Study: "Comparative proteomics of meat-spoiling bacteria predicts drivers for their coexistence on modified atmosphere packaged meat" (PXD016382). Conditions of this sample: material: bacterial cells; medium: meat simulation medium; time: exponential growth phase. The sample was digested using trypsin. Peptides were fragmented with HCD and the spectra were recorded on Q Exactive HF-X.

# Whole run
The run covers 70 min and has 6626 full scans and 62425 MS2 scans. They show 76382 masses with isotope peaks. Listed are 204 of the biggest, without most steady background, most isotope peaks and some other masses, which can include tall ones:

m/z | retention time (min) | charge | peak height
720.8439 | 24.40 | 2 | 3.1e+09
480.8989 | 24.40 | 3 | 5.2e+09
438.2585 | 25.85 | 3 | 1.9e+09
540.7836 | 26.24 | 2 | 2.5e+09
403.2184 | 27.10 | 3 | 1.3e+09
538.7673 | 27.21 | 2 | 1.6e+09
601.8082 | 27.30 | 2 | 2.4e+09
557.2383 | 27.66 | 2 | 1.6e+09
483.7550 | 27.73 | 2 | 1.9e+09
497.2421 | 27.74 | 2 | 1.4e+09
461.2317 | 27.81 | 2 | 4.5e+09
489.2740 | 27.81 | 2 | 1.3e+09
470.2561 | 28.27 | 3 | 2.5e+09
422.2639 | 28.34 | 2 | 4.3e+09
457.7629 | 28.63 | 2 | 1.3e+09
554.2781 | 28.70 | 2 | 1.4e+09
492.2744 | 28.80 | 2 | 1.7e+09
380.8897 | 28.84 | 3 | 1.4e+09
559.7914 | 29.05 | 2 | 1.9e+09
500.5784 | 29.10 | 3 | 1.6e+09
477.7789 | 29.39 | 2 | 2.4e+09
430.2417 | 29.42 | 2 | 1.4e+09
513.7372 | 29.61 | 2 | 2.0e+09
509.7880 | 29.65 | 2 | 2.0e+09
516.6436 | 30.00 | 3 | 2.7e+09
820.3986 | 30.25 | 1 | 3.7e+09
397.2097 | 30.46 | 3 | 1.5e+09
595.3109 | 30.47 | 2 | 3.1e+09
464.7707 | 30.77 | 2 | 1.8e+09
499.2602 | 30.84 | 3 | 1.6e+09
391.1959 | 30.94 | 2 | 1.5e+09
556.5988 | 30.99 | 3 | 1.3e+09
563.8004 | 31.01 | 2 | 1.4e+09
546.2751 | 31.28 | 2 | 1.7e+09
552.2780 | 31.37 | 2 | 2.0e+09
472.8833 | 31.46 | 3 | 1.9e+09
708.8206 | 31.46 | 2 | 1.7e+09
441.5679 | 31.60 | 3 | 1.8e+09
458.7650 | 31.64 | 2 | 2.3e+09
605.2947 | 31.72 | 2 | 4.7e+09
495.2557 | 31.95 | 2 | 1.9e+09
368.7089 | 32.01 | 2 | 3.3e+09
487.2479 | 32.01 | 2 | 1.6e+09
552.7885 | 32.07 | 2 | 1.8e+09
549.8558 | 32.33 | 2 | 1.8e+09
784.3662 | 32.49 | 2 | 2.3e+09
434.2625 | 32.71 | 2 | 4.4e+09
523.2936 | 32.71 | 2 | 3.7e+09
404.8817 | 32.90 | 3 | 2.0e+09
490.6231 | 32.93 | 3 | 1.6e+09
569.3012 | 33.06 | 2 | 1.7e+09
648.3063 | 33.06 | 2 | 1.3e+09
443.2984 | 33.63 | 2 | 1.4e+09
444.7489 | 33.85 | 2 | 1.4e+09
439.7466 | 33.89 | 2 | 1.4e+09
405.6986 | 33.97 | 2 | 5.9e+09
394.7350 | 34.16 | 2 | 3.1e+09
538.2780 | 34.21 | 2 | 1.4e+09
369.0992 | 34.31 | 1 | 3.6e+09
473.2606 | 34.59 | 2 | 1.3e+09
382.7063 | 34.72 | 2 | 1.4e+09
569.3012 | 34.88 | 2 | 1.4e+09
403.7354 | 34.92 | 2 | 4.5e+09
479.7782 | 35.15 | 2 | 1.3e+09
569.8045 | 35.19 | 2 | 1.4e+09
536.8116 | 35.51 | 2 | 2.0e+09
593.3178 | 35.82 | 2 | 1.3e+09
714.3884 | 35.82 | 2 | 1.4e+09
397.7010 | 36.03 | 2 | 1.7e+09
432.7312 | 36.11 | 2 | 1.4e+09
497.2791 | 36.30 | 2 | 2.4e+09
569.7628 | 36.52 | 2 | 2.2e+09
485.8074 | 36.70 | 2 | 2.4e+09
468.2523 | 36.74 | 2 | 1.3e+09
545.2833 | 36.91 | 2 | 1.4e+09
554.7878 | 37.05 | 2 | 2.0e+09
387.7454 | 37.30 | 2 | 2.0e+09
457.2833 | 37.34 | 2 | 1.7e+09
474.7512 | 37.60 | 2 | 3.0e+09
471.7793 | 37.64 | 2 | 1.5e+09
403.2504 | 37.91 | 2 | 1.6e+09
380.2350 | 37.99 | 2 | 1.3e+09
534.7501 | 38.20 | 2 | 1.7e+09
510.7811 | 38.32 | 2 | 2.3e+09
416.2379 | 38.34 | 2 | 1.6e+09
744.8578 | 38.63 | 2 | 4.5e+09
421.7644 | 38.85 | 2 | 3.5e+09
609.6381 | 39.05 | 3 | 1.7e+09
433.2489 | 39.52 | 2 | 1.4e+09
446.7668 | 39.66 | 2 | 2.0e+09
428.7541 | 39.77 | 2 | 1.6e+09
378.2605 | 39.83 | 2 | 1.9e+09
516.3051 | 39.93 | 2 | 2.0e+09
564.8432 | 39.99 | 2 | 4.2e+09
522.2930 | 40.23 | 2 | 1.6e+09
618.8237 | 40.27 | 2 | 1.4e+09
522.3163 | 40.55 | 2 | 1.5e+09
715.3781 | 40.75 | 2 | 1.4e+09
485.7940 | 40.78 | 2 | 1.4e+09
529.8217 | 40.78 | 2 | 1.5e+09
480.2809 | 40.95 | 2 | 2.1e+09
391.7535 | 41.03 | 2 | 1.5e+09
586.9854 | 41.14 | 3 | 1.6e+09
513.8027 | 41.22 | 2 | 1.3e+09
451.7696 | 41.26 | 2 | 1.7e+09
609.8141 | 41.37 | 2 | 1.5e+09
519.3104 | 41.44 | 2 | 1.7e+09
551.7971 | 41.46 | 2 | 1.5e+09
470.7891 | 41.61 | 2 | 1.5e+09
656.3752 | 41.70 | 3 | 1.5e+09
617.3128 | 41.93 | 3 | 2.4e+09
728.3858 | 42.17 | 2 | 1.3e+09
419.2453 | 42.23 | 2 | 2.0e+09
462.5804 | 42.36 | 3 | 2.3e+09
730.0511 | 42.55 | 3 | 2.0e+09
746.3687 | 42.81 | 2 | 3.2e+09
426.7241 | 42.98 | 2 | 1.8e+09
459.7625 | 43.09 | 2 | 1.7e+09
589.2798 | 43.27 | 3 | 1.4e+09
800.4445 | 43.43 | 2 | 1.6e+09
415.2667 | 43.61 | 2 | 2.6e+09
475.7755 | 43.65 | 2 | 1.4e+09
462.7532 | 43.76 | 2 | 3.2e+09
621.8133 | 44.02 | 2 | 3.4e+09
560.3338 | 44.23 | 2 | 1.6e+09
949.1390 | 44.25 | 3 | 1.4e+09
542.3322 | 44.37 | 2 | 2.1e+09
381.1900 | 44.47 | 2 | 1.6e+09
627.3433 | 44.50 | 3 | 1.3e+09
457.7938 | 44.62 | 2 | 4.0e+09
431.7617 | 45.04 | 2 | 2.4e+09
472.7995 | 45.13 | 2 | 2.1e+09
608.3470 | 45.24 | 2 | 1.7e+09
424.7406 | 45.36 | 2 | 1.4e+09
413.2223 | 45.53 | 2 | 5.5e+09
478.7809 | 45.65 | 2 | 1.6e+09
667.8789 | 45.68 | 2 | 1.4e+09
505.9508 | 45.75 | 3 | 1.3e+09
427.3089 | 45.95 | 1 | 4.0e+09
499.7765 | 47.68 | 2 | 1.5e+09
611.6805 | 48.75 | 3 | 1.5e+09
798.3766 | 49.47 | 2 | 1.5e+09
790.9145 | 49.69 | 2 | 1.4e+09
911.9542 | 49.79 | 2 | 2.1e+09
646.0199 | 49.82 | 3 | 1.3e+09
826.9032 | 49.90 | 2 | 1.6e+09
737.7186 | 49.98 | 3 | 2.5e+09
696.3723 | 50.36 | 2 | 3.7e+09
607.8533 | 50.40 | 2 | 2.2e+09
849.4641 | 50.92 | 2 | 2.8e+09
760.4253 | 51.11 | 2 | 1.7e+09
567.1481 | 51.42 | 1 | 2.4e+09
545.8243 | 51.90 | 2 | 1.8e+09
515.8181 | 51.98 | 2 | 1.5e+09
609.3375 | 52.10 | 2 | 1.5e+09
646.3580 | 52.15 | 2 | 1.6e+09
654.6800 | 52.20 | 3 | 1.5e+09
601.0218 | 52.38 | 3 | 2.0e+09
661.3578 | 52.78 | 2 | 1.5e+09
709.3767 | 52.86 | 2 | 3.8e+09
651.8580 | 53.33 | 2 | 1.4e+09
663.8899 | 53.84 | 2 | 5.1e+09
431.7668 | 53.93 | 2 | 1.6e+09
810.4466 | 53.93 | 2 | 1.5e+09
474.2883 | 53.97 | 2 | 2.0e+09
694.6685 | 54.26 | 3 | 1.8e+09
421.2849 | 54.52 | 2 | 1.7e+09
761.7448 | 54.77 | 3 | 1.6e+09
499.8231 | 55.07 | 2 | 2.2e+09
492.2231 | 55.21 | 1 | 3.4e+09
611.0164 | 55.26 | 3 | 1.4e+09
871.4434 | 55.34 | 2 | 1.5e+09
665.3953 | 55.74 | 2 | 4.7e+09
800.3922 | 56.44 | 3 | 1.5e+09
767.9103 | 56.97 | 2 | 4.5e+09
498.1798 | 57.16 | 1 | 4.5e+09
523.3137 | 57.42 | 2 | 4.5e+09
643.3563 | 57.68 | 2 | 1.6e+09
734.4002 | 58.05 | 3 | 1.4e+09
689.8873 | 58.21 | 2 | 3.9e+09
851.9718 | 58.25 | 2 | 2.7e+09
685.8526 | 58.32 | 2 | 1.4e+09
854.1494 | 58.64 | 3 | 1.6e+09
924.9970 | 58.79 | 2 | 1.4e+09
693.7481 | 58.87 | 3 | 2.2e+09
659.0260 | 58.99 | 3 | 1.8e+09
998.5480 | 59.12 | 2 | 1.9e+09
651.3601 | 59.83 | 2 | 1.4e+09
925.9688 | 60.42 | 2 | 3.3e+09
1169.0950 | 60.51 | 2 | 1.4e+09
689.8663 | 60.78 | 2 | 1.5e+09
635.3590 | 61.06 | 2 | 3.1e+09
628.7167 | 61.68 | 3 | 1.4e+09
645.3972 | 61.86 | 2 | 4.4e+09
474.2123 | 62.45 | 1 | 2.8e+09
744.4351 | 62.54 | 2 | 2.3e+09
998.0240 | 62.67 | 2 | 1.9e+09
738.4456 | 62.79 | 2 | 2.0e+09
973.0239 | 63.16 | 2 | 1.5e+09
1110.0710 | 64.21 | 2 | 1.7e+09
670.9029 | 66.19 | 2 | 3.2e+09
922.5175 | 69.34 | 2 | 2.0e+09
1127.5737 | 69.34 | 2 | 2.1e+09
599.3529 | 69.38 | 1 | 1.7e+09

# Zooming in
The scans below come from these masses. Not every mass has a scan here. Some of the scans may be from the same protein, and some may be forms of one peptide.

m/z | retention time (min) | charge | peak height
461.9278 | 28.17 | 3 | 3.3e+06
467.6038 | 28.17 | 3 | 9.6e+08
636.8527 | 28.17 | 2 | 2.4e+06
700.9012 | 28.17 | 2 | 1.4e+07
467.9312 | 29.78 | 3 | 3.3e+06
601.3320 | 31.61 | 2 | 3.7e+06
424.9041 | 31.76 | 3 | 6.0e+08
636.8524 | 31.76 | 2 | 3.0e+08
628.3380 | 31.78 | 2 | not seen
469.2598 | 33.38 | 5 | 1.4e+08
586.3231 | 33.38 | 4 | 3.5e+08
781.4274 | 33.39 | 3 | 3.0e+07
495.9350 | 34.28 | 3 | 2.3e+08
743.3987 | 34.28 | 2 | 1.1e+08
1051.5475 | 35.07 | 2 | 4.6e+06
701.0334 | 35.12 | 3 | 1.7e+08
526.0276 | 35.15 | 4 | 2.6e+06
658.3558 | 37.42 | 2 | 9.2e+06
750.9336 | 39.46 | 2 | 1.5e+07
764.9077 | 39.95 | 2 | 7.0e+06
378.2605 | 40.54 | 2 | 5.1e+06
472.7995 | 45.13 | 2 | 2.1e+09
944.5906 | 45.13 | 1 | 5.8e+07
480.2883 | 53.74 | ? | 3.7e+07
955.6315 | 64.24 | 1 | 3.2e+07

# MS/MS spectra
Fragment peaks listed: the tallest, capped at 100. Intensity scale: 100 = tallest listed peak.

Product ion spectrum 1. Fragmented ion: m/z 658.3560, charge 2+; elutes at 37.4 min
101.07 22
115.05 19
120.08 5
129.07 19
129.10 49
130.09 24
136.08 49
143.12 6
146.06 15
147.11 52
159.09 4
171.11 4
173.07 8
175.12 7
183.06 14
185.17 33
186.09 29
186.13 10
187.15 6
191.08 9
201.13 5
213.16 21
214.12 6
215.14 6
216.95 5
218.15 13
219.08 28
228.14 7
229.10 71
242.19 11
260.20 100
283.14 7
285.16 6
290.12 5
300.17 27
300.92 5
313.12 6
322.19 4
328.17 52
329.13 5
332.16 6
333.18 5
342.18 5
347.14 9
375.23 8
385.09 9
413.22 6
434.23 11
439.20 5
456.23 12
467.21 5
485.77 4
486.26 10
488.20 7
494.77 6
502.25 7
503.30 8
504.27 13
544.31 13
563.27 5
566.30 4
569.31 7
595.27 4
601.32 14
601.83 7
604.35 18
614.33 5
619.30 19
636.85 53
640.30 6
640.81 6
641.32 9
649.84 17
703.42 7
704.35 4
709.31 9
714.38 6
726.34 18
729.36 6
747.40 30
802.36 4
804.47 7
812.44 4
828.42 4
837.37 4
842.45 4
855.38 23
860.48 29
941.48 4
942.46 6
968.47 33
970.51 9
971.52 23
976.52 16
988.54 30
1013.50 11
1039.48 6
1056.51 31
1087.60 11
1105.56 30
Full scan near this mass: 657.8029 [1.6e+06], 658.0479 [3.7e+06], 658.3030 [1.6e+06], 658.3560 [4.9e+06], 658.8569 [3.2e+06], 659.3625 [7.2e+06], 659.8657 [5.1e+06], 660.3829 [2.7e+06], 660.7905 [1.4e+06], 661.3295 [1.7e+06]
First choice: [Carbamyl]-ANVQIKDEDLK
Confidence: fairly high, 90%
Interpreted peaks:
y2: 260.20
b2: 229.10
y1: 147.11
b3: 328.17
y1-H2O: 129.10
b9: 1056.51
y6: 747.40
y8: 988.54
y7: 860.48
a3: 300.17
y1-NH3: 130.09
y8-NH3: 971.52
Q immonium: 101.07
b1: 115.05
y5: 619.30
prec-NH3++: 649.84
y4: 504.27
y9++: 544.31
b4: 456.23
y2-H2O: 242.19
y4-H2O: 486.26
int. NV-CO: 186.13
y3: 375.23
int. VQ: 228.14
int. KDED: 488.20
b5: 569.31
int. NV: 214.12
y8++: 494.77
b9-NH3: 1039.48
int. NVQ: 342.18
b4-NH3: 439.20
b8: 941.48
b7: 812.44
y8-H2O++: 485.77

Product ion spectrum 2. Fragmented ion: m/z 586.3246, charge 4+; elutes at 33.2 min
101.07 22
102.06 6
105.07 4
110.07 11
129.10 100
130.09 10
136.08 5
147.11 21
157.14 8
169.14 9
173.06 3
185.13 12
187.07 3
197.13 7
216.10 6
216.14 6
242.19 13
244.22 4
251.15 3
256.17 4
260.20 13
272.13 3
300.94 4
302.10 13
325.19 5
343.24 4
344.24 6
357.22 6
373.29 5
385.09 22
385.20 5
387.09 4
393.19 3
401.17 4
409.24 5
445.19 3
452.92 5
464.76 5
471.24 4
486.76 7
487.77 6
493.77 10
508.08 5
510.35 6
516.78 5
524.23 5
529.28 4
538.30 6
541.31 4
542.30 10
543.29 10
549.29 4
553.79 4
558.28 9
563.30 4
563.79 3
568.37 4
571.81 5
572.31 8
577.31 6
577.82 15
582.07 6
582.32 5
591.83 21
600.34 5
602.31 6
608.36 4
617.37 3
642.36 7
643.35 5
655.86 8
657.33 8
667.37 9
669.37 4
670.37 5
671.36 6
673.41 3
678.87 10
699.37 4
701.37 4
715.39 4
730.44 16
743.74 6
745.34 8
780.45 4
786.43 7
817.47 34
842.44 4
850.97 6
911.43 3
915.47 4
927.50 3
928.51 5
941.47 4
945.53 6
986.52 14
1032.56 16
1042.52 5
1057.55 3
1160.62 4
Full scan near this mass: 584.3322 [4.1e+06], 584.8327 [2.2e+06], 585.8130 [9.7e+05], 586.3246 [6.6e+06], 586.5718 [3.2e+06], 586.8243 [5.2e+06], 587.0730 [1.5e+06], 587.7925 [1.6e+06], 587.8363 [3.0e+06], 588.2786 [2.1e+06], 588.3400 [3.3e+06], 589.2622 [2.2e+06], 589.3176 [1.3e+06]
First choice: LKDGEVSKEPVQSQSGYHIIK
Confidence: high, 99%
Interpreted peaks:
y1-H2O: 129.10
y7: 817.47
Q immonium: 101.07
y1: 147.11
b11++: 591.83
y9: 1032.56
y6: 730.44
int. DGE: 302.10
b2: 242.19
y2: 260.20
H immonium: 110.07
y1-NH3: 130.09
b9++: 493.77
y12++: 678.87
b5: 543.29
b10++: 542.30
y10-NH3++: 572.31
b12++: 655.86
b18+++: 657.33
b6: 642.36
b3: 357.22
y4: 510.35
y15++: 850.97
E immonium: 102.06
y8: 945.53
prec-NH3++++: 582.07
y20+++: 743.74
Y immonium: 136.08
y8-NH3++: 464.76
y7++: 409.24
y10-H2O++: 571.81
y3: 373.29
int. PVQ: 325.19
y12-NH3++: 670.37
y8-NH3: 928.51
y9++: 516.78
y12+++: 452.92
prec-NH3++++ isotope: 582.32
int. DGEV: 401.17
int. GYHI: 471.24
y10: 1160.62
b13++: 699.37
y5: 673.41
int. SGYH: 445.19

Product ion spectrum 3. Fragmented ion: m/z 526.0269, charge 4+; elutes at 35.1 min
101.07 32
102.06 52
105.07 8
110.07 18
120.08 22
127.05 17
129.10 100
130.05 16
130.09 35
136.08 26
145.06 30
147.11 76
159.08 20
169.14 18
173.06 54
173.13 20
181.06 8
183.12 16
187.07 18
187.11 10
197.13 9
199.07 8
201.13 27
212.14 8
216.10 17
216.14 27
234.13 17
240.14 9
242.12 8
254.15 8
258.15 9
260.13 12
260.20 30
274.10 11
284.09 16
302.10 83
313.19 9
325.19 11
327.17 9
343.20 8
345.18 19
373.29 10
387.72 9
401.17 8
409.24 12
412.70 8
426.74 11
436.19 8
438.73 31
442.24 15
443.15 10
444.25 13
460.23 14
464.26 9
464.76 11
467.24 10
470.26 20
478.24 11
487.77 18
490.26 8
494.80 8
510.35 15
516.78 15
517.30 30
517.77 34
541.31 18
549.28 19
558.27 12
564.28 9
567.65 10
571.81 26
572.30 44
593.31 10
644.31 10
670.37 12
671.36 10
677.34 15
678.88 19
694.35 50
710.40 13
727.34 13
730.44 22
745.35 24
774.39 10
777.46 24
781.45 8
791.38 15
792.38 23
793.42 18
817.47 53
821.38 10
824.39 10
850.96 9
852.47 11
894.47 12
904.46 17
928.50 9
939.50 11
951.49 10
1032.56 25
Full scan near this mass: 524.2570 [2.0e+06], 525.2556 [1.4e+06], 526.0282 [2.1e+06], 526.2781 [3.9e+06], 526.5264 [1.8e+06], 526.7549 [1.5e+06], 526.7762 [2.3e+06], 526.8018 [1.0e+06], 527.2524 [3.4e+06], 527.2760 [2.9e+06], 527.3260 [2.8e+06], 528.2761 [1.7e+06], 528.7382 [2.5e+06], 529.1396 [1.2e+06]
Relative to scan 2, the neutral mass is about 241.19 Da lighter. The peaks in common include scan 2's y4, y6, y7, y7++, y9, y9++, y12++ and y15++. Shifted by that mass: that scan's b5 to 302.10 (b3 here), b6 to 401.17 (b4 here).
First choice: DGEVSKEPVQSQSGYHIIK
Confidence: high, 99%
Interpreted peaks:
y1-H2O: 129.10
b3: 302.10
y1: 147.11
b2: 173.06
y7: 817.47
E immonium: 102.06
y10-NH3++: 572.30
y1-NH3: 130.09
Q immonium: 101.07
a2: 145.06
y2: 260.20
y10-H2O++: 571.81
Y immonium: 136.08
y9: 1032.56
b7: 745.35
y6: 730.44
y12++: 678.88
int. SKE: 345.18
H immonium: 110.07
b3-H2O: 284.09
y9++: 516.78
y4: 510.35
int. SKEP: 442.24
b7-H2O: 727.34
int. EVSK: 444.25
y7++: 409.24
y12-NH3++: 670.37
a3: 274.10
int. PVQ: 325.19
y8-NH3++: 464.76
y15+++: 567.65
b8-H2O: 824.39
y3: 373.29
y8-NH3: 928.50
int. SKE-H2O: 327.17
y15++: 850.96
y8-H2O++: 464.26
b4: 401.17
b8-H2O++: 412.70
Probably mixed in: TGTVTMDVTK [z=2] - b2 159.08, b3 260.13, y5 593.31, y6 694.35, y7 793.42, y8 894.47, y9 951.49

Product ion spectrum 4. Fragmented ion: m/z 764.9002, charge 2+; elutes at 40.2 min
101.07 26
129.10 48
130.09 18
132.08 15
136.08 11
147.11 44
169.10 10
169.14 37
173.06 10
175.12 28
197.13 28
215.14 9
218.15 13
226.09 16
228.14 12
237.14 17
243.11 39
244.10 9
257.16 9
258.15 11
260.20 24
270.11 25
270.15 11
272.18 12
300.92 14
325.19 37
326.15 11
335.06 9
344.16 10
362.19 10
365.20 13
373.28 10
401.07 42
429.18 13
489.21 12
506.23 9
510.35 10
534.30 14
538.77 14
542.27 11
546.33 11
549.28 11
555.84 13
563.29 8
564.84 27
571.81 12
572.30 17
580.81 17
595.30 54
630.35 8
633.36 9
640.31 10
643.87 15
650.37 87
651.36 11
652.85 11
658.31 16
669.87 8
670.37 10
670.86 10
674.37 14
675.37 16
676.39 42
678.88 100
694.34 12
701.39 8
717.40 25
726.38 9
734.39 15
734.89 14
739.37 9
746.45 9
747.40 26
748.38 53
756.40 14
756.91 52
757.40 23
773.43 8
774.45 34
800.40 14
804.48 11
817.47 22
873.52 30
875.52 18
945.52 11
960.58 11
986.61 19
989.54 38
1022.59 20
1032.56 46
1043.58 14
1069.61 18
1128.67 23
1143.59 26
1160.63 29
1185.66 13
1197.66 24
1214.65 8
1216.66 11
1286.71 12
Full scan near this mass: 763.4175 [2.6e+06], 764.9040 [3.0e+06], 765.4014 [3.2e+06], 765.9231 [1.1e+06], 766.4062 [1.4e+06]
Relative to scan 3, this peptide measures about 572.29 Da lighter. The peaks in common include scan 3's y1, y2, y3, y4, y7, y9 and y12++. Moved by the same mass: that scan's b7 to 173.06 (b1 here).
First choice: [Carbamyl]-EPVQSQSGYHIIK
Confidence: fairly high, 90%
Interpreted peaks:
y12++: 678.88
y1-H2O: 129.10
y9: 1032.56
y1: 147.11
int. PVQ: 325.19
y10: 1160.63
y10-NH3: 1143.59
Q immonium: 101.07
b2: 270.11
y2: 260.20
y7: 817.47
y1-NH3: 130.09
y10-NH3++: 572.30
y10++: 580.81
y10-H2O++: 571.81
y8: 945.52
Y immonium: 136.08
int. QSQ-H2O: 326.15
y4: 510.35
b1: 173.06
int. QSQ: 344.16
y3: 373.28
y12-NH3++: 670.37
y12-H2O++: 669.87
y11++: 630.35

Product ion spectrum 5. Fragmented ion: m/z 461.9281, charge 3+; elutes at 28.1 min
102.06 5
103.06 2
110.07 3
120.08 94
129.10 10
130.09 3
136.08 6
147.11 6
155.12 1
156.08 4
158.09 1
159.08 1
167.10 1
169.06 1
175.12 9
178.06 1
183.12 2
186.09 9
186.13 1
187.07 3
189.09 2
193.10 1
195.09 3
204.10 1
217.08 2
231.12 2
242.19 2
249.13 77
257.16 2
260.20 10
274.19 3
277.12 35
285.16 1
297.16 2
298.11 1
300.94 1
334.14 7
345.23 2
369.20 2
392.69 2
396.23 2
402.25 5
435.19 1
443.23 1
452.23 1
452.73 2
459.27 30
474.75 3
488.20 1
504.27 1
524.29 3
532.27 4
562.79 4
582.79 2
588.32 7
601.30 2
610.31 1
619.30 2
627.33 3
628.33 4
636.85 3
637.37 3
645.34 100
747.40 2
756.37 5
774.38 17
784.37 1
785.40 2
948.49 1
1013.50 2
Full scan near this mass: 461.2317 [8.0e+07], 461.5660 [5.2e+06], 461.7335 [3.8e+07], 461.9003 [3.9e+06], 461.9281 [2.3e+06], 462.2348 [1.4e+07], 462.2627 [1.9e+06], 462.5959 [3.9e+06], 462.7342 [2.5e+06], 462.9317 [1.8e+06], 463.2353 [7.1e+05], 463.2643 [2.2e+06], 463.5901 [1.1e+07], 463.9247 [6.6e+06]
First choice: KAN[Ammonia-loss]VQIKDEDLK
Confidence: very low, 20%
Other possibilities: KANVQ[Ammonia-loss]IKDEDLK (very low, 10%)
The doubt is over which residue is modified.
Interpreted peaks for the leading candidate:
y1-H2O: 129.10
y2: 260.20
y1: 147.11
E immonium: 102.06
b10++: 562.79
y1-NH3: 130.09
b5: 524.29
y5: 619.30
y6: 747.40
b2-NH3: 183.12
b4: 396.23
y5-H2O: 601.30
b3: 297.16
y2-H2O: 242.19
y4: 504.27

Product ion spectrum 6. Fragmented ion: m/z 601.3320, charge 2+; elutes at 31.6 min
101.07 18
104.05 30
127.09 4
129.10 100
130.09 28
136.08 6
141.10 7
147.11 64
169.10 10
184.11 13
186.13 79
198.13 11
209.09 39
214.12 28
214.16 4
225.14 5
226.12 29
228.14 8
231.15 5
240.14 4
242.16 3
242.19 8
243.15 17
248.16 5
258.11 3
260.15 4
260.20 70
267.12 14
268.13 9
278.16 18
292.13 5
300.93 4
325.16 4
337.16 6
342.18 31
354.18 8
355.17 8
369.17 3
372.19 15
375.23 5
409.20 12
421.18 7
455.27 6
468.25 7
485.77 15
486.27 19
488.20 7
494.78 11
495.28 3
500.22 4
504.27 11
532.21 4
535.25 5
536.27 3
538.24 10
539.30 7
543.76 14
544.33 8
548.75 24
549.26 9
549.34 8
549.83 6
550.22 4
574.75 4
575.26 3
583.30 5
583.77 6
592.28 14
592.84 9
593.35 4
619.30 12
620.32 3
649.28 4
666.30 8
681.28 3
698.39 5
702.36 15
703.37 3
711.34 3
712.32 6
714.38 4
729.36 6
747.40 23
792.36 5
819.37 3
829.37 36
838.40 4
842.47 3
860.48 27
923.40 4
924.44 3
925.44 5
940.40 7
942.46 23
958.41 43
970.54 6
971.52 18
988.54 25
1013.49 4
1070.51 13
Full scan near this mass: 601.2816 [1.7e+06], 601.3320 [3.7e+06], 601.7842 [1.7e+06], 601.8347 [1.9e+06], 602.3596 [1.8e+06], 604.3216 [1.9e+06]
Against scan 1, this peptide measures about 114.05 Da lighter. Shared peaks include scan 1's y2, y3, y4, y5, y6, y7, y8 and y8++. Moved by the same mass: scan 1's b3 to 214.12 (b2 here), b4 to 342.18 (b3 here), b5 to 455.27 (b4 here), b7 to 698.39 (b6 here), b9 to 942.46 (b8 here).
First choice: NVQIKDEDLK
Confidence: high, 99%
Interpreted peaks:
y1-H2O: 129.10
a2: 186.13
y2: 260.20
y1: 147.11
b3: 342.18
b2: 214.12
y1-NH3: 130.09
y7: 860.48
y8: 988.54
b8: 942.46
y6: 747.40
y4-H2O: 486.27
y8-NH3: 971.52
Q immonium: 101.07
y8-H2O++: 485.77
y5: 619.30
y8++: 494.78
y4: 504.27
y2-H2O: 242.19
int. KDED: 488.20
b4: 455.27
y8-H2O: 970.54
b8-NH3: 925.44
y3: 375.23
b6: 698.39
b3-NH3: 325.16
y7-H2O: 842.47

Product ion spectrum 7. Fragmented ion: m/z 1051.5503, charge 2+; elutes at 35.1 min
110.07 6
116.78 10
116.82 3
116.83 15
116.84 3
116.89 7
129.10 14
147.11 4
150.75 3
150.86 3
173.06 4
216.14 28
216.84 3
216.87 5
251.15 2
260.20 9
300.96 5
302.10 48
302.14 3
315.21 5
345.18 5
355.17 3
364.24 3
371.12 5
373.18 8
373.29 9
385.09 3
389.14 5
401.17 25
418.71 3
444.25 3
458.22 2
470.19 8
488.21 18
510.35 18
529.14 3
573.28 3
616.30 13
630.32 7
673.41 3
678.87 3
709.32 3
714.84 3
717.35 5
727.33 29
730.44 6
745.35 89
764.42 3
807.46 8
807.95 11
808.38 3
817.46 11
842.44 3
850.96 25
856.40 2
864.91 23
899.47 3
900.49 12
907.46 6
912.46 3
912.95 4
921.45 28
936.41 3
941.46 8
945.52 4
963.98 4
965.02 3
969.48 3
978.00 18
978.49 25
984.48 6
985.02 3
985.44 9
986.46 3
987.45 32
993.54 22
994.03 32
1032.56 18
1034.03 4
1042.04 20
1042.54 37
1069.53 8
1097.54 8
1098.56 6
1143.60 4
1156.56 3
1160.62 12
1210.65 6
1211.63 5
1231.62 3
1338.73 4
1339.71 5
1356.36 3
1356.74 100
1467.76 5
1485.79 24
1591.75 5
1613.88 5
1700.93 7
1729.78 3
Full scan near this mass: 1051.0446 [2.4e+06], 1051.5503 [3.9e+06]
First choice: DGEVSKEPVQSQSGYHIIK isolated at M+1
Confidence: high, 99%
Interpreted peaks:
y12: 1356.74
b7: 745.35
b3: 302.10
prec-NH3++: 1042.54
y18++ isotope: 994.03
b7-H2O: 727.33
b17++: 921.45
int. SK: 216.14
b4: 401.17
b18++ isotope: 978.49
y15++: 850.96
y13: 1485.79
b16++: 864.91
y18++: 993.54
prec-H2O++: 1042.04
b18++: 978.00
b5: 488.21
y4: 510.35
y9: 1032.56
y1-H2O: 129.10
b6: 616.30
y16++: 900.49
y10: 1160.62
y7: 817.46
y3: 373.29
y2: 260.20
b10: 1069.53
b9: 941.46
b5-H2O: 470.19
a4: 373.18
y15: 1700.93
y6: 730.44
H immonium: 110.07
y13-H2O: 1467.76
y14: 1613.88
y12-NH3: 1339.71
int. VSK: 315.21
a7: 717.35
int. SKE: 345.18
b15: 1591.75
b2: 173.06
y12-H2O: 1338.73
y1: 147.11
b17-NH3++: 912.95
y10-NH3: 1143.60
y8: 945.52
y12++: 678.87
y18-NH3++: 985.02
b18-NH3++: 969.48
y17++: 965.02
int. HII: 364.24
int. EVSK: 444.25
b14++: 714.84
y5: 673.41
b11: 1156.56
int. HI: 251.15
b16-NH3++: 856.40

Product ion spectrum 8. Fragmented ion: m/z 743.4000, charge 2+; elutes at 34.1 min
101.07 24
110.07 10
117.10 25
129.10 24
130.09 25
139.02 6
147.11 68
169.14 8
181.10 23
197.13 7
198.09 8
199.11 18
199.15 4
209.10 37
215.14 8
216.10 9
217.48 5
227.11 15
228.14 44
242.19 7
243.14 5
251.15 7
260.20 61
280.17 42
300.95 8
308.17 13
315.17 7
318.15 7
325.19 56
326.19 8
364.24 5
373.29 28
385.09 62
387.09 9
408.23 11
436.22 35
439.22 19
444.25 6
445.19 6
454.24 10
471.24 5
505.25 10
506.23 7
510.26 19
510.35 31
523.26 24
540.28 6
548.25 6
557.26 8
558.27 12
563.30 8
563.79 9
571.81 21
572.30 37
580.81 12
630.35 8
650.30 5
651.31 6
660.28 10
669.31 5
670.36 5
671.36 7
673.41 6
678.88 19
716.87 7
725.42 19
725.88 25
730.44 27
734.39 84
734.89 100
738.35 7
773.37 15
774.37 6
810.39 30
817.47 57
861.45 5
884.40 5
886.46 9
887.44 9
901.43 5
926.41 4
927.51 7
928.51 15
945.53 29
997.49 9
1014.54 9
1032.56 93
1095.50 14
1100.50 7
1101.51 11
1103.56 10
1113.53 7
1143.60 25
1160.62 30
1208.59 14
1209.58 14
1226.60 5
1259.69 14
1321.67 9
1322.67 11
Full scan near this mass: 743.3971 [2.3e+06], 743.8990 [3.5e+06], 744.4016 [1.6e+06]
Against scan 4, this peptide measures about 43.00 Da lighter. Shared peaks include that scan's y4, y7, y8, y9, y10, y10++, y11++ and y12++. Shifted by that mass: scan 4's b2 to 227.11.
First choice: EPVQSQSGYHIIK
Confidence: high, 99%
Interpreted peaks:
prec-H2O++ isotope: 734.89
y9: 1032.56
prec-H2O++: 734.39
y1: 147.11
y2: 260.20
y7: 817.47
int. PVQ: 325.19
int. VQ: 228.14
y10-NH3++: 572.30
b2-H2O: 209.10
b4-H2O: 436.22
y4: 510.35
y10: 1160.62
y8: 945.53
y3: 373.29
y6: 730.44
y10-NH3: 1143.60
y1-NH3: 130.09
b5-H2O: 523.26
Q immonium: 101.07
y1-H2O: 129.10
y10-H2O++: 571.81
y12++: 678.88
a2: 199.11
y8-NH3: 928.51
b2: 227.11
y11: 1259.69
b11-H2O isotope: 1209.58
b10-H2O: 1095.50
b11-H2O: 1208.59
b3-H2O: 308.17
y10++: 580.81
b12-H2O isotope: 1322.67
H immonium: 110.07
b4: 454.24
int. QS: 216.10
y9-H2O: 1014.54
b12-H2O: 1321.67
b10++: 557.26
int. PV-CO: 169.14
int. QS-H2O: 198.09
y11++: 630.35
y2-H2O: 242.19
b7-H2O: 738.35
int. PV: 197.13
y8-H2O: 927.51
int. HI: 251.15
int. VQS: 315.17
y5: 673.41
b10-H2O++: 548.25
int. SGYH: 445.19
int. HII: 364.24
b11: 1226.60
y12-NH3++: 670.36
int. GYHI: 471.24

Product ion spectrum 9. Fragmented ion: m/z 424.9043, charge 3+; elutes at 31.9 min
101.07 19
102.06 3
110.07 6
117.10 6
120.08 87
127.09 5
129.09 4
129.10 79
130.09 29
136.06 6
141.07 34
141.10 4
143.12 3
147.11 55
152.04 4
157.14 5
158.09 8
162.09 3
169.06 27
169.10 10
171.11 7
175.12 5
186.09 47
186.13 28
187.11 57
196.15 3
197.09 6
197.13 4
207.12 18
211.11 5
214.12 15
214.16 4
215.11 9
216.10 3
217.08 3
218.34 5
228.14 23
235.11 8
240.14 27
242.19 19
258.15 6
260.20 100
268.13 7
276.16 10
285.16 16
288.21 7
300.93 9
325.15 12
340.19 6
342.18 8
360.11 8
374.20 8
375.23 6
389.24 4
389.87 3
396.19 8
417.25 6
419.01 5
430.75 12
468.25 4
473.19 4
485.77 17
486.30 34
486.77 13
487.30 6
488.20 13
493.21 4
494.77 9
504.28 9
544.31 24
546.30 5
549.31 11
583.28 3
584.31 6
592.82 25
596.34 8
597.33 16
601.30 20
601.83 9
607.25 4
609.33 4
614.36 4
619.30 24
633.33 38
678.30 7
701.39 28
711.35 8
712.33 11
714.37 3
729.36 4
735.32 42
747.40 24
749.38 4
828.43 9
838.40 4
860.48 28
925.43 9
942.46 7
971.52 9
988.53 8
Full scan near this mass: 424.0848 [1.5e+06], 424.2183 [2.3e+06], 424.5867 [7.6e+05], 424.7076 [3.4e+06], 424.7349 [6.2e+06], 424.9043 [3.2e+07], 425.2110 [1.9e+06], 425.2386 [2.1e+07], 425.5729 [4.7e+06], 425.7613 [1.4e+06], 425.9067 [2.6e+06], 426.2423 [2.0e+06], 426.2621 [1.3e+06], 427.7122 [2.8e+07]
Compared with scan 1, this peptide measures about 43.01 Da lighter. Recurring here: that scan's y3, y4, y5, y6, y7, y8, y8++ and y9++. Moved by the same mass: scan 1's b2 to 186.09, b3 to 285.16.
First choice: ANVQIKDEDLK
Confidence: high, 99%
Interpreted peaks:
y2: 260.20
y1-H2O: 129.10
y1: 147.11
b2: 186.09
y1-NH3: 130.09
y7: 860.48
b2-NH3: 169.06
y10-NH3++: 592.82
y5: 619.30
y6: 747.40
y9++: 544.31
Q immonium: 101.07
y2-H2O: 242.19
y8-H2O++: 485.77
b3: 285.16
int. KDED: 488.20
y7++: 430.75
y4: 504.28
y8-NH3: 971.52
y8++: 494.77
y8: 988.53
int. NVQ: 342.18
int. DED: 360.11
a2: 158.09
b4-NH3: 396.19
y6++: 374.20
b3-NH3: 268.13
y3: 375.23
E immonium: 102.06

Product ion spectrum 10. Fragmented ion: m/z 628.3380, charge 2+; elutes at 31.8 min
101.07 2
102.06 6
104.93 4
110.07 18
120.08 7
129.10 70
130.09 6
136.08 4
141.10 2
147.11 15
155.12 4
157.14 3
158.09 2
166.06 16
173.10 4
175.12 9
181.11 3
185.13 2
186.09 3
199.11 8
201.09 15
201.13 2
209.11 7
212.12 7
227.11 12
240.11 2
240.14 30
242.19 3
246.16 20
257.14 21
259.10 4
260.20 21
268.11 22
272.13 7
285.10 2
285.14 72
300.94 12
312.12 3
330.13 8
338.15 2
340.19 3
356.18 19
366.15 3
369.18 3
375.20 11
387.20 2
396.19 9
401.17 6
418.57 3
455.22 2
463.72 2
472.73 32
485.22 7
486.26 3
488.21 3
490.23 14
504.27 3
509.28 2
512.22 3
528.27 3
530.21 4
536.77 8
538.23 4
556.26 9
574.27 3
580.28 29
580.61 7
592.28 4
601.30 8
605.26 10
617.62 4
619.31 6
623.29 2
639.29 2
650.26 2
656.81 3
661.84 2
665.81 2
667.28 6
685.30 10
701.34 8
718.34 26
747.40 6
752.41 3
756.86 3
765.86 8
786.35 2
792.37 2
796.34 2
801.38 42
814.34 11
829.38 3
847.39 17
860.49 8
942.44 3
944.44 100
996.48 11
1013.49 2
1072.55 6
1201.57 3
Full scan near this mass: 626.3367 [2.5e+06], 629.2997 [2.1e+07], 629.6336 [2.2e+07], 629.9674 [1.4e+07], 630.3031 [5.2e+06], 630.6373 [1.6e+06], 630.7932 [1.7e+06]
First choice: ANVQ[Ammonia-loss]IKDEDLK
Confidence: very low, 30%
Other possibilities: AN[Ammonia-loss]VQIKDEDLK (very low, 5%)
The doubt is over which residue is modified.
Interpreted peaks for the leading candidate:
y1-H2O: 129.10
y2: 260.20
y1: 147.11
b9-NH3++: 490.23
b9: 996.48
b4: 396.19
y5-H2O: 601.30
y7: 860.49
y6: 747.40
E immonium: 102.06
y1-NH3: 130.09
y8++: 486.26
y4: 504.27
b2: 186.09
b7: 752.41
y2-H2O: 242.19
b5: 509.28
a2: 158.09

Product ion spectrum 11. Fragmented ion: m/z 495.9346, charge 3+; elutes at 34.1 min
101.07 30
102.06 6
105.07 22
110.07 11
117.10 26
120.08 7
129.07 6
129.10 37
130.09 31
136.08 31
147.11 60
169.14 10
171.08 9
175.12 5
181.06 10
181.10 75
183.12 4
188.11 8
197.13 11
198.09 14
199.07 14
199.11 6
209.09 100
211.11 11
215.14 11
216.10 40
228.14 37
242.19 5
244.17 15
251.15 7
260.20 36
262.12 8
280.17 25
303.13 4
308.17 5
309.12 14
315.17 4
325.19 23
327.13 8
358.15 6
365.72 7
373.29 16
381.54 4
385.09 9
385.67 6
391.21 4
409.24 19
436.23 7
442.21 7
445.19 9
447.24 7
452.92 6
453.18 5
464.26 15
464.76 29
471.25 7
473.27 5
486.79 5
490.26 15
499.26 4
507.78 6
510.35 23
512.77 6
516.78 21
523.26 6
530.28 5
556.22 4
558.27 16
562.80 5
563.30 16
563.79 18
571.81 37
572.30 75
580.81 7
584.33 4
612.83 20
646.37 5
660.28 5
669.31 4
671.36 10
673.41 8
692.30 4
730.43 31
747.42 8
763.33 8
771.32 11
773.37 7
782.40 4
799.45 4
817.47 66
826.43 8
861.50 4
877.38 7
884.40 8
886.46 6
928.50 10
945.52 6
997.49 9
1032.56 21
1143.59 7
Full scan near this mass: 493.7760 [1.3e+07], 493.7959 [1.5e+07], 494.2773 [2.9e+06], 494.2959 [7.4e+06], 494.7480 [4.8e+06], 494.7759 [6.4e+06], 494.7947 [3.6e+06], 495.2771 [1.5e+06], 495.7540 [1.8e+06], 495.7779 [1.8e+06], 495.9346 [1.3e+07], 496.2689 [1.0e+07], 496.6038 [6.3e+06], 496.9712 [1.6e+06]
Same neutral mass as scan 8, in a different charge state and at about the same time. Recurring here: scan 8's y3, y4, y5, y6, y7, y8, y9 and y10++.
First choice: EPVQSQSGYHIIK
Confidence: high, 99%
Interpreted peaks:
b2-H2O: 209.09
y10-NH3++: 572.30
y7: 817.47
y1: 147.11
int. QS: 216.10
int. VQ: 228.14
y10-H2O++: 571.81
y1-H2O: 129.10
y2: 260.20
y1-NH3: 130.09
y6: 730.43
Y immonium: 136.08
Q immonium: 101.07
y8-NH3++: 464.76
int. PVQ: 325.19
y4: 510.35
y9: 1032.56
y9++: 516.78
y7++: 409.24
y3: 373.29
prec-NH3+++: 490.26
y8-H2O++: 464.26
int. QS-H2O: 198.09
H immonium: 110.07
int. PV: 197.13
int. PV-CO: 169.14
y8-NH3: 928.50
int. SGYH: 445.19
int. QS-CO: 188.11
y5: 673.41
b4-H2O: 436.23
int. HI: 251.15
y6++: 365.72
y10++: 580.81
y10-NH3: 1143.59
a2: 199.11
y8: 945.52
y12+++: 452.92
b5-H2O: 523.26
y9-H2O++: 507.78
int. GYH: 358.15
a1: 102.06
b3-H2O: 308.17
y2-H2O: 242.19
y8++: 473.27
y7-H2O: 799.45
int. SQS: 303.13
int. VQS: 315.17

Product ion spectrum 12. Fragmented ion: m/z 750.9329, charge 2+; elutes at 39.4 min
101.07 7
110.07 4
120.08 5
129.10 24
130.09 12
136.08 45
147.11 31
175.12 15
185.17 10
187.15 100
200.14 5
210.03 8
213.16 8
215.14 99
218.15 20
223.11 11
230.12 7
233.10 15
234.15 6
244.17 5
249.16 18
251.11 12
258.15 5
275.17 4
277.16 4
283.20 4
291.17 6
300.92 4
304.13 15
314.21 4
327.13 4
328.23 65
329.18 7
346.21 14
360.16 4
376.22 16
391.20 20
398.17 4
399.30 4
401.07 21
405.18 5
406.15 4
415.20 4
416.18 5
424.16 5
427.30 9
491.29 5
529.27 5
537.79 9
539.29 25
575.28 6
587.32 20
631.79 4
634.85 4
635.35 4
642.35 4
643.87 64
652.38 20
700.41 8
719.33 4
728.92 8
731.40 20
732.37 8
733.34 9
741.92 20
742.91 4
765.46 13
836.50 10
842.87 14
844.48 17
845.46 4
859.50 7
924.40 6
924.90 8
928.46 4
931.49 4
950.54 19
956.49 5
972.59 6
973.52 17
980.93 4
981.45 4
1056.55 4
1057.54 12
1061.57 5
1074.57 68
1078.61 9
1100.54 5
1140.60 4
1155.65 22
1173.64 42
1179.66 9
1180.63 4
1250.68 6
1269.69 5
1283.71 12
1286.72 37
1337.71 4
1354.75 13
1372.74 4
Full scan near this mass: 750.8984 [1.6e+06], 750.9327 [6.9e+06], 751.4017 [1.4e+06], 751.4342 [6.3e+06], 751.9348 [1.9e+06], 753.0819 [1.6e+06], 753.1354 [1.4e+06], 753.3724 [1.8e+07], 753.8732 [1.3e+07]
First choice: TILVTEIRNDQAK
Confidence: high, 99%
Interpreted peaks:
a2: 187.15
b2: 215.14
y9: 1074.57
b3: 328.23
y11++: 643.87
y10: 1173.64
y11: 1286.72
y1: 147.11
y1-H2O: 129.10
b10: 1155.65
prec-H2O++: 741.92
y10++: 587.32
y6: 731.40
y2: 218.15
y8: 973.52
y7: 844.48
y3: 346.21
b12: 1354.75
y1-NH3: 130.09
b11: 1283.71
y9-NH3: 1057.54
int. LV-CO: 185.17
b4: 427.30
y9++: 537.79
int. LV: 213.16
y12++: 700.41
y3-NH3: 329.18
Q immonium: 101.07
y5: 575.28
y8-NH3: 956.49
y11-NH3: 1269.69
y2-H2O: 200.14
y9-NH3++: 529.27
y9-H2O: 1056.55
y11-NH3++: 635.35
a4: 399.30
b12-NH3: 1337.71
b11++: 642.35
y11-H2O++: 634.85
int. LVT: 314.21
Probably mixed in: YSATQNAIIYTQK [z=2] - b2 251.11, y2 275.17, y3 376.22, y4 539.29, y5 652.38, y6 765.46, y7 836.50, y8 950.54, y9 1078.61

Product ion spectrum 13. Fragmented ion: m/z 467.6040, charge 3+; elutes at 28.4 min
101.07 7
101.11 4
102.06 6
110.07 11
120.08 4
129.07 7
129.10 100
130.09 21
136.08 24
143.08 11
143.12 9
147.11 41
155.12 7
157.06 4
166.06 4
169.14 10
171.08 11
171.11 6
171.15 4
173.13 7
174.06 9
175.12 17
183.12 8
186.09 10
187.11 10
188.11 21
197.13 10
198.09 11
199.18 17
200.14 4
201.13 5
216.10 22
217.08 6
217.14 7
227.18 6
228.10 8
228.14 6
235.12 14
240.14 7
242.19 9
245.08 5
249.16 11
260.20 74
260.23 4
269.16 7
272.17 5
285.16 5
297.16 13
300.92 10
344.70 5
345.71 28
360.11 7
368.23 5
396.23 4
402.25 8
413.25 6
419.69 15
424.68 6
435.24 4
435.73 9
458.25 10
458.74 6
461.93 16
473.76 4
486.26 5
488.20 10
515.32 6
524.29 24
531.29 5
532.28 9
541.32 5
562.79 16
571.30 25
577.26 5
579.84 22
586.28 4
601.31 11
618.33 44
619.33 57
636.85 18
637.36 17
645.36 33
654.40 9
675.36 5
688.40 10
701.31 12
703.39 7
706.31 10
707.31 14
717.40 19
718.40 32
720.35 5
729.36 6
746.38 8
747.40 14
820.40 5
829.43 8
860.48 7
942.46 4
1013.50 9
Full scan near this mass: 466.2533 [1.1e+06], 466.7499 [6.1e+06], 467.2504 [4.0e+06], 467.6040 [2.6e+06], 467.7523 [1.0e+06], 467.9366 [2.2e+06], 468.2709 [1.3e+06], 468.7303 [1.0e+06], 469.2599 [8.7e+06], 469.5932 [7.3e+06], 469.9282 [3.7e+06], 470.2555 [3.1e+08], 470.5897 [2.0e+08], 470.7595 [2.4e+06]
Relative to scan 9, this peptide measures about 128.10 Da heavier. Shared peaks include scan 9's y1, y2, y6 and y7. Shifted by that mass: scan 9's b3 to 413.25 (b4 here).
First choice: KANVQIKDEDLK
Confidence: high, 99%
Interpreted peaks:
y1-H2O: 129.10
y2: 260.20
b11-NH3++: 619.33
y1: 147.11
b10++: 571.30
b5-NH3: 524.29
y1-NH3: 130.09
y11++: 636.85
prec-NH3+++: 461.93
b10-NH3++: 562.79
y6: 747.40
b3-NH3: 297.16
int. KDED: 488.20
b6: 654.40
y2-H2O: 242.19
b2-NH3: 183.12
int. DED: 360.11
y7: 860.48
Q immonium: 101.07
b4: 413.25
E immonium: 102.06
b5: 541.32
int. ANV: 285.16
y4-H2O: 486.26
a1: 101.11
b2: 200.14
b4-NH3: 396.23
Probably mixed in: NTVSELNR [z=2] - y1 175.12, b2 216.10, y3 402.25, y4 531.29, y5 618.33, y6 717.40

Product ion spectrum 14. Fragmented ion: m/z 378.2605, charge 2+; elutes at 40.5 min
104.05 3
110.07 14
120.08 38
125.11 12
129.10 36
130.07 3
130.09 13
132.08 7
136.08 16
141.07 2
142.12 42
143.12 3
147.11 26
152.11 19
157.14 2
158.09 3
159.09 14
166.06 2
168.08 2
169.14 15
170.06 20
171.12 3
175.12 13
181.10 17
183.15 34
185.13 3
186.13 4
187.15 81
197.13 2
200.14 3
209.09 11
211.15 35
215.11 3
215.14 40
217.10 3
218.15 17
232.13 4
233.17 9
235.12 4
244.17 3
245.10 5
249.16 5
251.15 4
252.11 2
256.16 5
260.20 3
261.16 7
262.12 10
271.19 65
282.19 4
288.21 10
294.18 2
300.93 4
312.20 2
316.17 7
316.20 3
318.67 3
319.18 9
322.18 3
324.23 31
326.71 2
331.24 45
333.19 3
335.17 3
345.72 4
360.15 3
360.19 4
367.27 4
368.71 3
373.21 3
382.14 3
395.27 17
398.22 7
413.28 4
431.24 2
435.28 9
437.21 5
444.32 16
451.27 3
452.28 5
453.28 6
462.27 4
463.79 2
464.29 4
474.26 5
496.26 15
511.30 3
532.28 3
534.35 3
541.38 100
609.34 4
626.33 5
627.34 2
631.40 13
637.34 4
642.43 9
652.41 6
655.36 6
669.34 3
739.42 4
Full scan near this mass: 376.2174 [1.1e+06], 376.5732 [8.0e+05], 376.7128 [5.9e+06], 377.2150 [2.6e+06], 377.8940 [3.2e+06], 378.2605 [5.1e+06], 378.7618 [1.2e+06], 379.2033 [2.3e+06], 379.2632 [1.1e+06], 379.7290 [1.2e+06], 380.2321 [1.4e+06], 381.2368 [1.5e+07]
First choice: LTPILAK
Confidence: high, 99%
Interpreted peaks:
y5: 541.38
a2: 187.15
y5++: 271.19
y3: 331.24
b2: 215.14
y1-H2O: 129.10
int. PIL: 324.23
y1: 147.11
y2: 218.15
int. PILA: 395.27
y4: 444.32
y1-NH3: 130.09
y6: 642.43
y2-H2O: 200.14
b3-H2O: 294.18
b3: 312.20
b2-H2O: 197.13

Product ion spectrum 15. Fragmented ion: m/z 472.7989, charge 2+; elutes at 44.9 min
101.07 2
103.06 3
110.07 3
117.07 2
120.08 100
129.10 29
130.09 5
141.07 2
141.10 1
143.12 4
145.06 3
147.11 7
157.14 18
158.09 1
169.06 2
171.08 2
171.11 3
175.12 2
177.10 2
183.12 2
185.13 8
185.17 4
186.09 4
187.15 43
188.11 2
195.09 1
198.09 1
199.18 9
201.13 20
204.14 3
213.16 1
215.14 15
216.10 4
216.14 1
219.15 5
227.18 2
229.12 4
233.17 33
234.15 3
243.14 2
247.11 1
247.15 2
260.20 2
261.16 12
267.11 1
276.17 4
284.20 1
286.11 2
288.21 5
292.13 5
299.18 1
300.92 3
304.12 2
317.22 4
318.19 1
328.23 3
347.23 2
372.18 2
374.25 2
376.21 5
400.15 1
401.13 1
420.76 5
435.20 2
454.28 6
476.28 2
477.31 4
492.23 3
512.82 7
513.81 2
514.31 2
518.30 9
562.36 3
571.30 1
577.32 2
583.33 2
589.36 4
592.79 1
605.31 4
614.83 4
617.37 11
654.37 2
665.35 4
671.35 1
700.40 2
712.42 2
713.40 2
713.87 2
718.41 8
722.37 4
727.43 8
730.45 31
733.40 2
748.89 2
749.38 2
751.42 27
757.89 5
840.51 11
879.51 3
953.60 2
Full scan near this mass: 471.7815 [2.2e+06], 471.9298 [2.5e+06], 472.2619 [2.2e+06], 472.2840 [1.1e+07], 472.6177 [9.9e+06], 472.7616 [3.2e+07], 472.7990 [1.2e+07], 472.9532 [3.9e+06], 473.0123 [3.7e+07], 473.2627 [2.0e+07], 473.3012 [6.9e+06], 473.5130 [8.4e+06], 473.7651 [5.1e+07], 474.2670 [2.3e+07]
Compared with scan 12, the neutral mass is about 556.27 Da lighter. The peaks in common include scan 12's b2 and b3. Moved by the same mass: scan 12's y7 to 288.21 (y2 here), y9 to 518.30 (y4 here), y10 to 617.37 (y5 here), y11 to 730.45 (y6 here).
First choice: TILVTEIR
Confidence: fairly high, 95%
Interpreted peaks:
a2: 187.15
y6: 730.45
b2: 215.14
y5: 617.37
y4: 518.30
y2: 288.21
b3: 328.23
y1: 175.12
y1-NH3: 158.09
Probably mixed in: FLLANTSDFKPAEHGIK [z=4] - y1 147.11, y2 260.20, b2 261.16, y3 317.22, b3 374.25, y4 454.28, y5 583.33, y6 654.37, y7 751.42, y8 879.51

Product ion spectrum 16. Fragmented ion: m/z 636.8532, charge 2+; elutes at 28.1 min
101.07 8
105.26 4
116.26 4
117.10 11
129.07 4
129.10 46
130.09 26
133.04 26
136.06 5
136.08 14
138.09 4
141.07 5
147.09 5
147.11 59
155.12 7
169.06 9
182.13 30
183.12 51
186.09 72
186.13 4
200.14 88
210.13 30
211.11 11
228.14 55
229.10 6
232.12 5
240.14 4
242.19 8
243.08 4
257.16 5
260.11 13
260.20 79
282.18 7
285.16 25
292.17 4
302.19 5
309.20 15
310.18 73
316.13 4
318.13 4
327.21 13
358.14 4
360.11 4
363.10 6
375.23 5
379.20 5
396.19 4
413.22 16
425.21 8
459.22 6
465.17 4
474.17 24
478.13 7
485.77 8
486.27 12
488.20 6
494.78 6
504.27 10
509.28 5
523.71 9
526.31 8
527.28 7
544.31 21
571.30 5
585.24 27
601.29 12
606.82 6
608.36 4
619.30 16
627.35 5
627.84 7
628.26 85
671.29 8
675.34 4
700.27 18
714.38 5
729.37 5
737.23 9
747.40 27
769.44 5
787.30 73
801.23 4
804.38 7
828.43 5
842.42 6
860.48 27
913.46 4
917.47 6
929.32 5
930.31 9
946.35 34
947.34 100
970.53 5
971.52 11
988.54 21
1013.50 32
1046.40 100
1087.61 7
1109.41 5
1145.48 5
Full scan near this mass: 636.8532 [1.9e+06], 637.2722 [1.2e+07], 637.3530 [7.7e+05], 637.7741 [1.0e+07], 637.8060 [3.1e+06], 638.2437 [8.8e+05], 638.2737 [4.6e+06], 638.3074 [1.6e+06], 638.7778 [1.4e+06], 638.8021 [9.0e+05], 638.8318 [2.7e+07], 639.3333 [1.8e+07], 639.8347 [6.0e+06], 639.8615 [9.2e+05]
The same neutral mass as scan 9, in a different charge state, but 4 min earlier. Recurring here: scan 9's y3, y4, y5, y6, y7, y8, y8++ and y9++.
First choice: ANVQIKDEDLK
Confidence: high, 99%
Interpreted peaks:
y2: 260.20
b2: 186.09
y1: 147.11
y1-H2O: 129.10
b9: 1013.50
y7: 860.48
y6: 747.40
y1-NH3: 130.09
b3: 285.16
y9++: 544.31
y8: 988.54
b4: 413.22
y5: 619.30
y5-H2O: 601.29
y4-H2O: 486.27
y8-NH3: 971.52
y4: 504.27
b2-NH3: 169.06
Q immonium: 101.07
b5: 526.31
y2-H2O: 242.19
y8-H2O++: 485.77
prec-H2O++: 627.84
y9: 1087.61
y8++: 494.78
int. KDED: 488.20
y3: 375.23
b5-NH3: 509.28
y8-H2O: 970.53
b7: 769.44
a3: 257.16
b4-NH3: 396.19
int. DED: 360.11
Probably mixed in: QVVC[Carbamidomethyl]SDC[Carbamidomethyl]DYK [z=2] - b2 228.14, y2 310.18, b3 327.21, y3 425.21, y4 585.24, y5 700.27, y6 787.30, y7 947.34, y8 1046.40, y9 1145.48

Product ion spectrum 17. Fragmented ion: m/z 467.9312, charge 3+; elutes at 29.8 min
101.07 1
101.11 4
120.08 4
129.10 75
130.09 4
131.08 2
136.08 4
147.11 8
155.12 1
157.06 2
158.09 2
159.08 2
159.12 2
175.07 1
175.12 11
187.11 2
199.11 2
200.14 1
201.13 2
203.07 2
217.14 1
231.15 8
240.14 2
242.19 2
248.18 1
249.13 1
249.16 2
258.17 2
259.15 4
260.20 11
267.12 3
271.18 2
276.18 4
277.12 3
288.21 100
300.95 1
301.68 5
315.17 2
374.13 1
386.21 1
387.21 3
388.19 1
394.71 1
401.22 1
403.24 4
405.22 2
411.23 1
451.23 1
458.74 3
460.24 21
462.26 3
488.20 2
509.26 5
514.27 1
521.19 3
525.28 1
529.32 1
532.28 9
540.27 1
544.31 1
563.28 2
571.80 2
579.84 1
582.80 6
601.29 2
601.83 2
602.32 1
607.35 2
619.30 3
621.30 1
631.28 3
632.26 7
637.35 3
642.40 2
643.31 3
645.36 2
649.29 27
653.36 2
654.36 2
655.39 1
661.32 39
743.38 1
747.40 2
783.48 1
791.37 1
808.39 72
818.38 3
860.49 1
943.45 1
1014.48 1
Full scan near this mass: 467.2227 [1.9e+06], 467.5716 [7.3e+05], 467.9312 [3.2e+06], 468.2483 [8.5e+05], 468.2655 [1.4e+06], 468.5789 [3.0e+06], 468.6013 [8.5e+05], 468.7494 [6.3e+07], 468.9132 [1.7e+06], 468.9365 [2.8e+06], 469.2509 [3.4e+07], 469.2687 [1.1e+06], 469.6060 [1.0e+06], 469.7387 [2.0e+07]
Relative to scan 13, this peptide measures about 0.98 Da heavier. The peaks in common include that scan's b2, y1, y2, y6 and y7. Moved by the same mass, divided by the ion's charge: scan 13's b6 to 655.39, b10++ to 571.80, y11++ to 637.35.
First choice: KAN[Deamidated]VQIKDEDLK
Confidence: fairly high, 90%
Interpreted peaks:
y1-H2O: 129.10
y2: 260.20
y1: 147.11
a1: 101.11
y1-NH3: 130.09
y11++: 637.35
y5: 619.30
prec-NH3+++: 462.26
y10++: 601.83
b10++: 571.80
b3: 315.17
y2-H2O: 242.19
y6: 747.40
b10-NH3++: 563.28
b4-NH3++: 199.11
y5-H2O: 601.29
b6: 655.39
y9++: 544.31
b7: 783.48
Q immonium: 101.07
b2: 200.14
y7: 860.49
b5-NH3: 525.28
b9++: 514.27

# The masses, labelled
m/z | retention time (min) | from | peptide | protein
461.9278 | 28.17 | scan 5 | KAN[Ammonia-loss]VQIKDEDLK (only a guess) | prsA, if the peptide is right
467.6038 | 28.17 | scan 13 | KANVQIKDEDLK | prsA
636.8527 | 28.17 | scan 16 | ANVQIKDEDLK | prsA
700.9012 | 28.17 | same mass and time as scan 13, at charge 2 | KANVQIKDEDLK | prsA
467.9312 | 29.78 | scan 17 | KAN[Deamidated]VQIKDEDLK | prsA
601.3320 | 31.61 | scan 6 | NVQIKDEDLK | prsA
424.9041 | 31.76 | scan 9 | ANVQIKDEDLK | prsA
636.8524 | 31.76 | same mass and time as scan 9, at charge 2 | ANVQIKDEDLK | prsA
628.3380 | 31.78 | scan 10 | ANVQ[Ammonia-loss]IKDEDLK (only a guess) | prsA, if the peptide is right
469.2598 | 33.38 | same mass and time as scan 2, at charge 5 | LKDGEVSKEPVQSQSGYHIIK | prsA
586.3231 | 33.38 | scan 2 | LKDGEVSKEPVQSQSGYHIIK | prsA
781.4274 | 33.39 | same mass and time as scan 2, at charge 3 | LKDGEVSKEPVQSQSGYHIIK | prsA
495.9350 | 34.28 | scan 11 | EPVQSQSGYHIIK | prsA
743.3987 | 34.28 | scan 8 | EPVQSQSGYHIIK | prsA
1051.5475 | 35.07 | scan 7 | DGEVSKEPVQSQSGYHIIK isolated at M+1 | prsA
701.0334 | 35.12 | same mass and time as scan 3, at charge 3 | DGEVSKEPVQSQSGYHIIK | prsA
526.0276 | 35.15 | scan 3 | DGEVSKEPVQSQSGYHIIK | prsA
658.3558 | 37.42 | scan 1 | [Carbamyl]-ANVQIKDEDLK | prsA
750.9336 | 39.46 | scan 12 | TILVTEIRNDQAK | prsA
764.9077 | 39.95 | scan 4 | [Carbamyl]-EPVQSQSGYHIIK | prsA
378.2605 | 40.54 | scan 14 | LTPILAK | prsA
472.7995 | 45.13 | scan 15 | TILVTEIR | prsA
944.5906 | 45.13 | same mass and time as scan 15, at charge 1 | TILVTEIR | prsA
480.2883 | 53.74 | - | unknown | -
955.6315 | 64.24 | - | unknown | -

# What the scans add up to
- Scans 1, 2, 3, 4, 6, 7, 8, 9, 11, 12, 13, 14, 15, 16 and 17: 9 peptides of Foldase protein PrsA (prsA, A0AAW9K2S6). These scans cover residues 206-226, 245-264 and 268-279 of its 299 residues. Scans 5 and 10 may belong here too.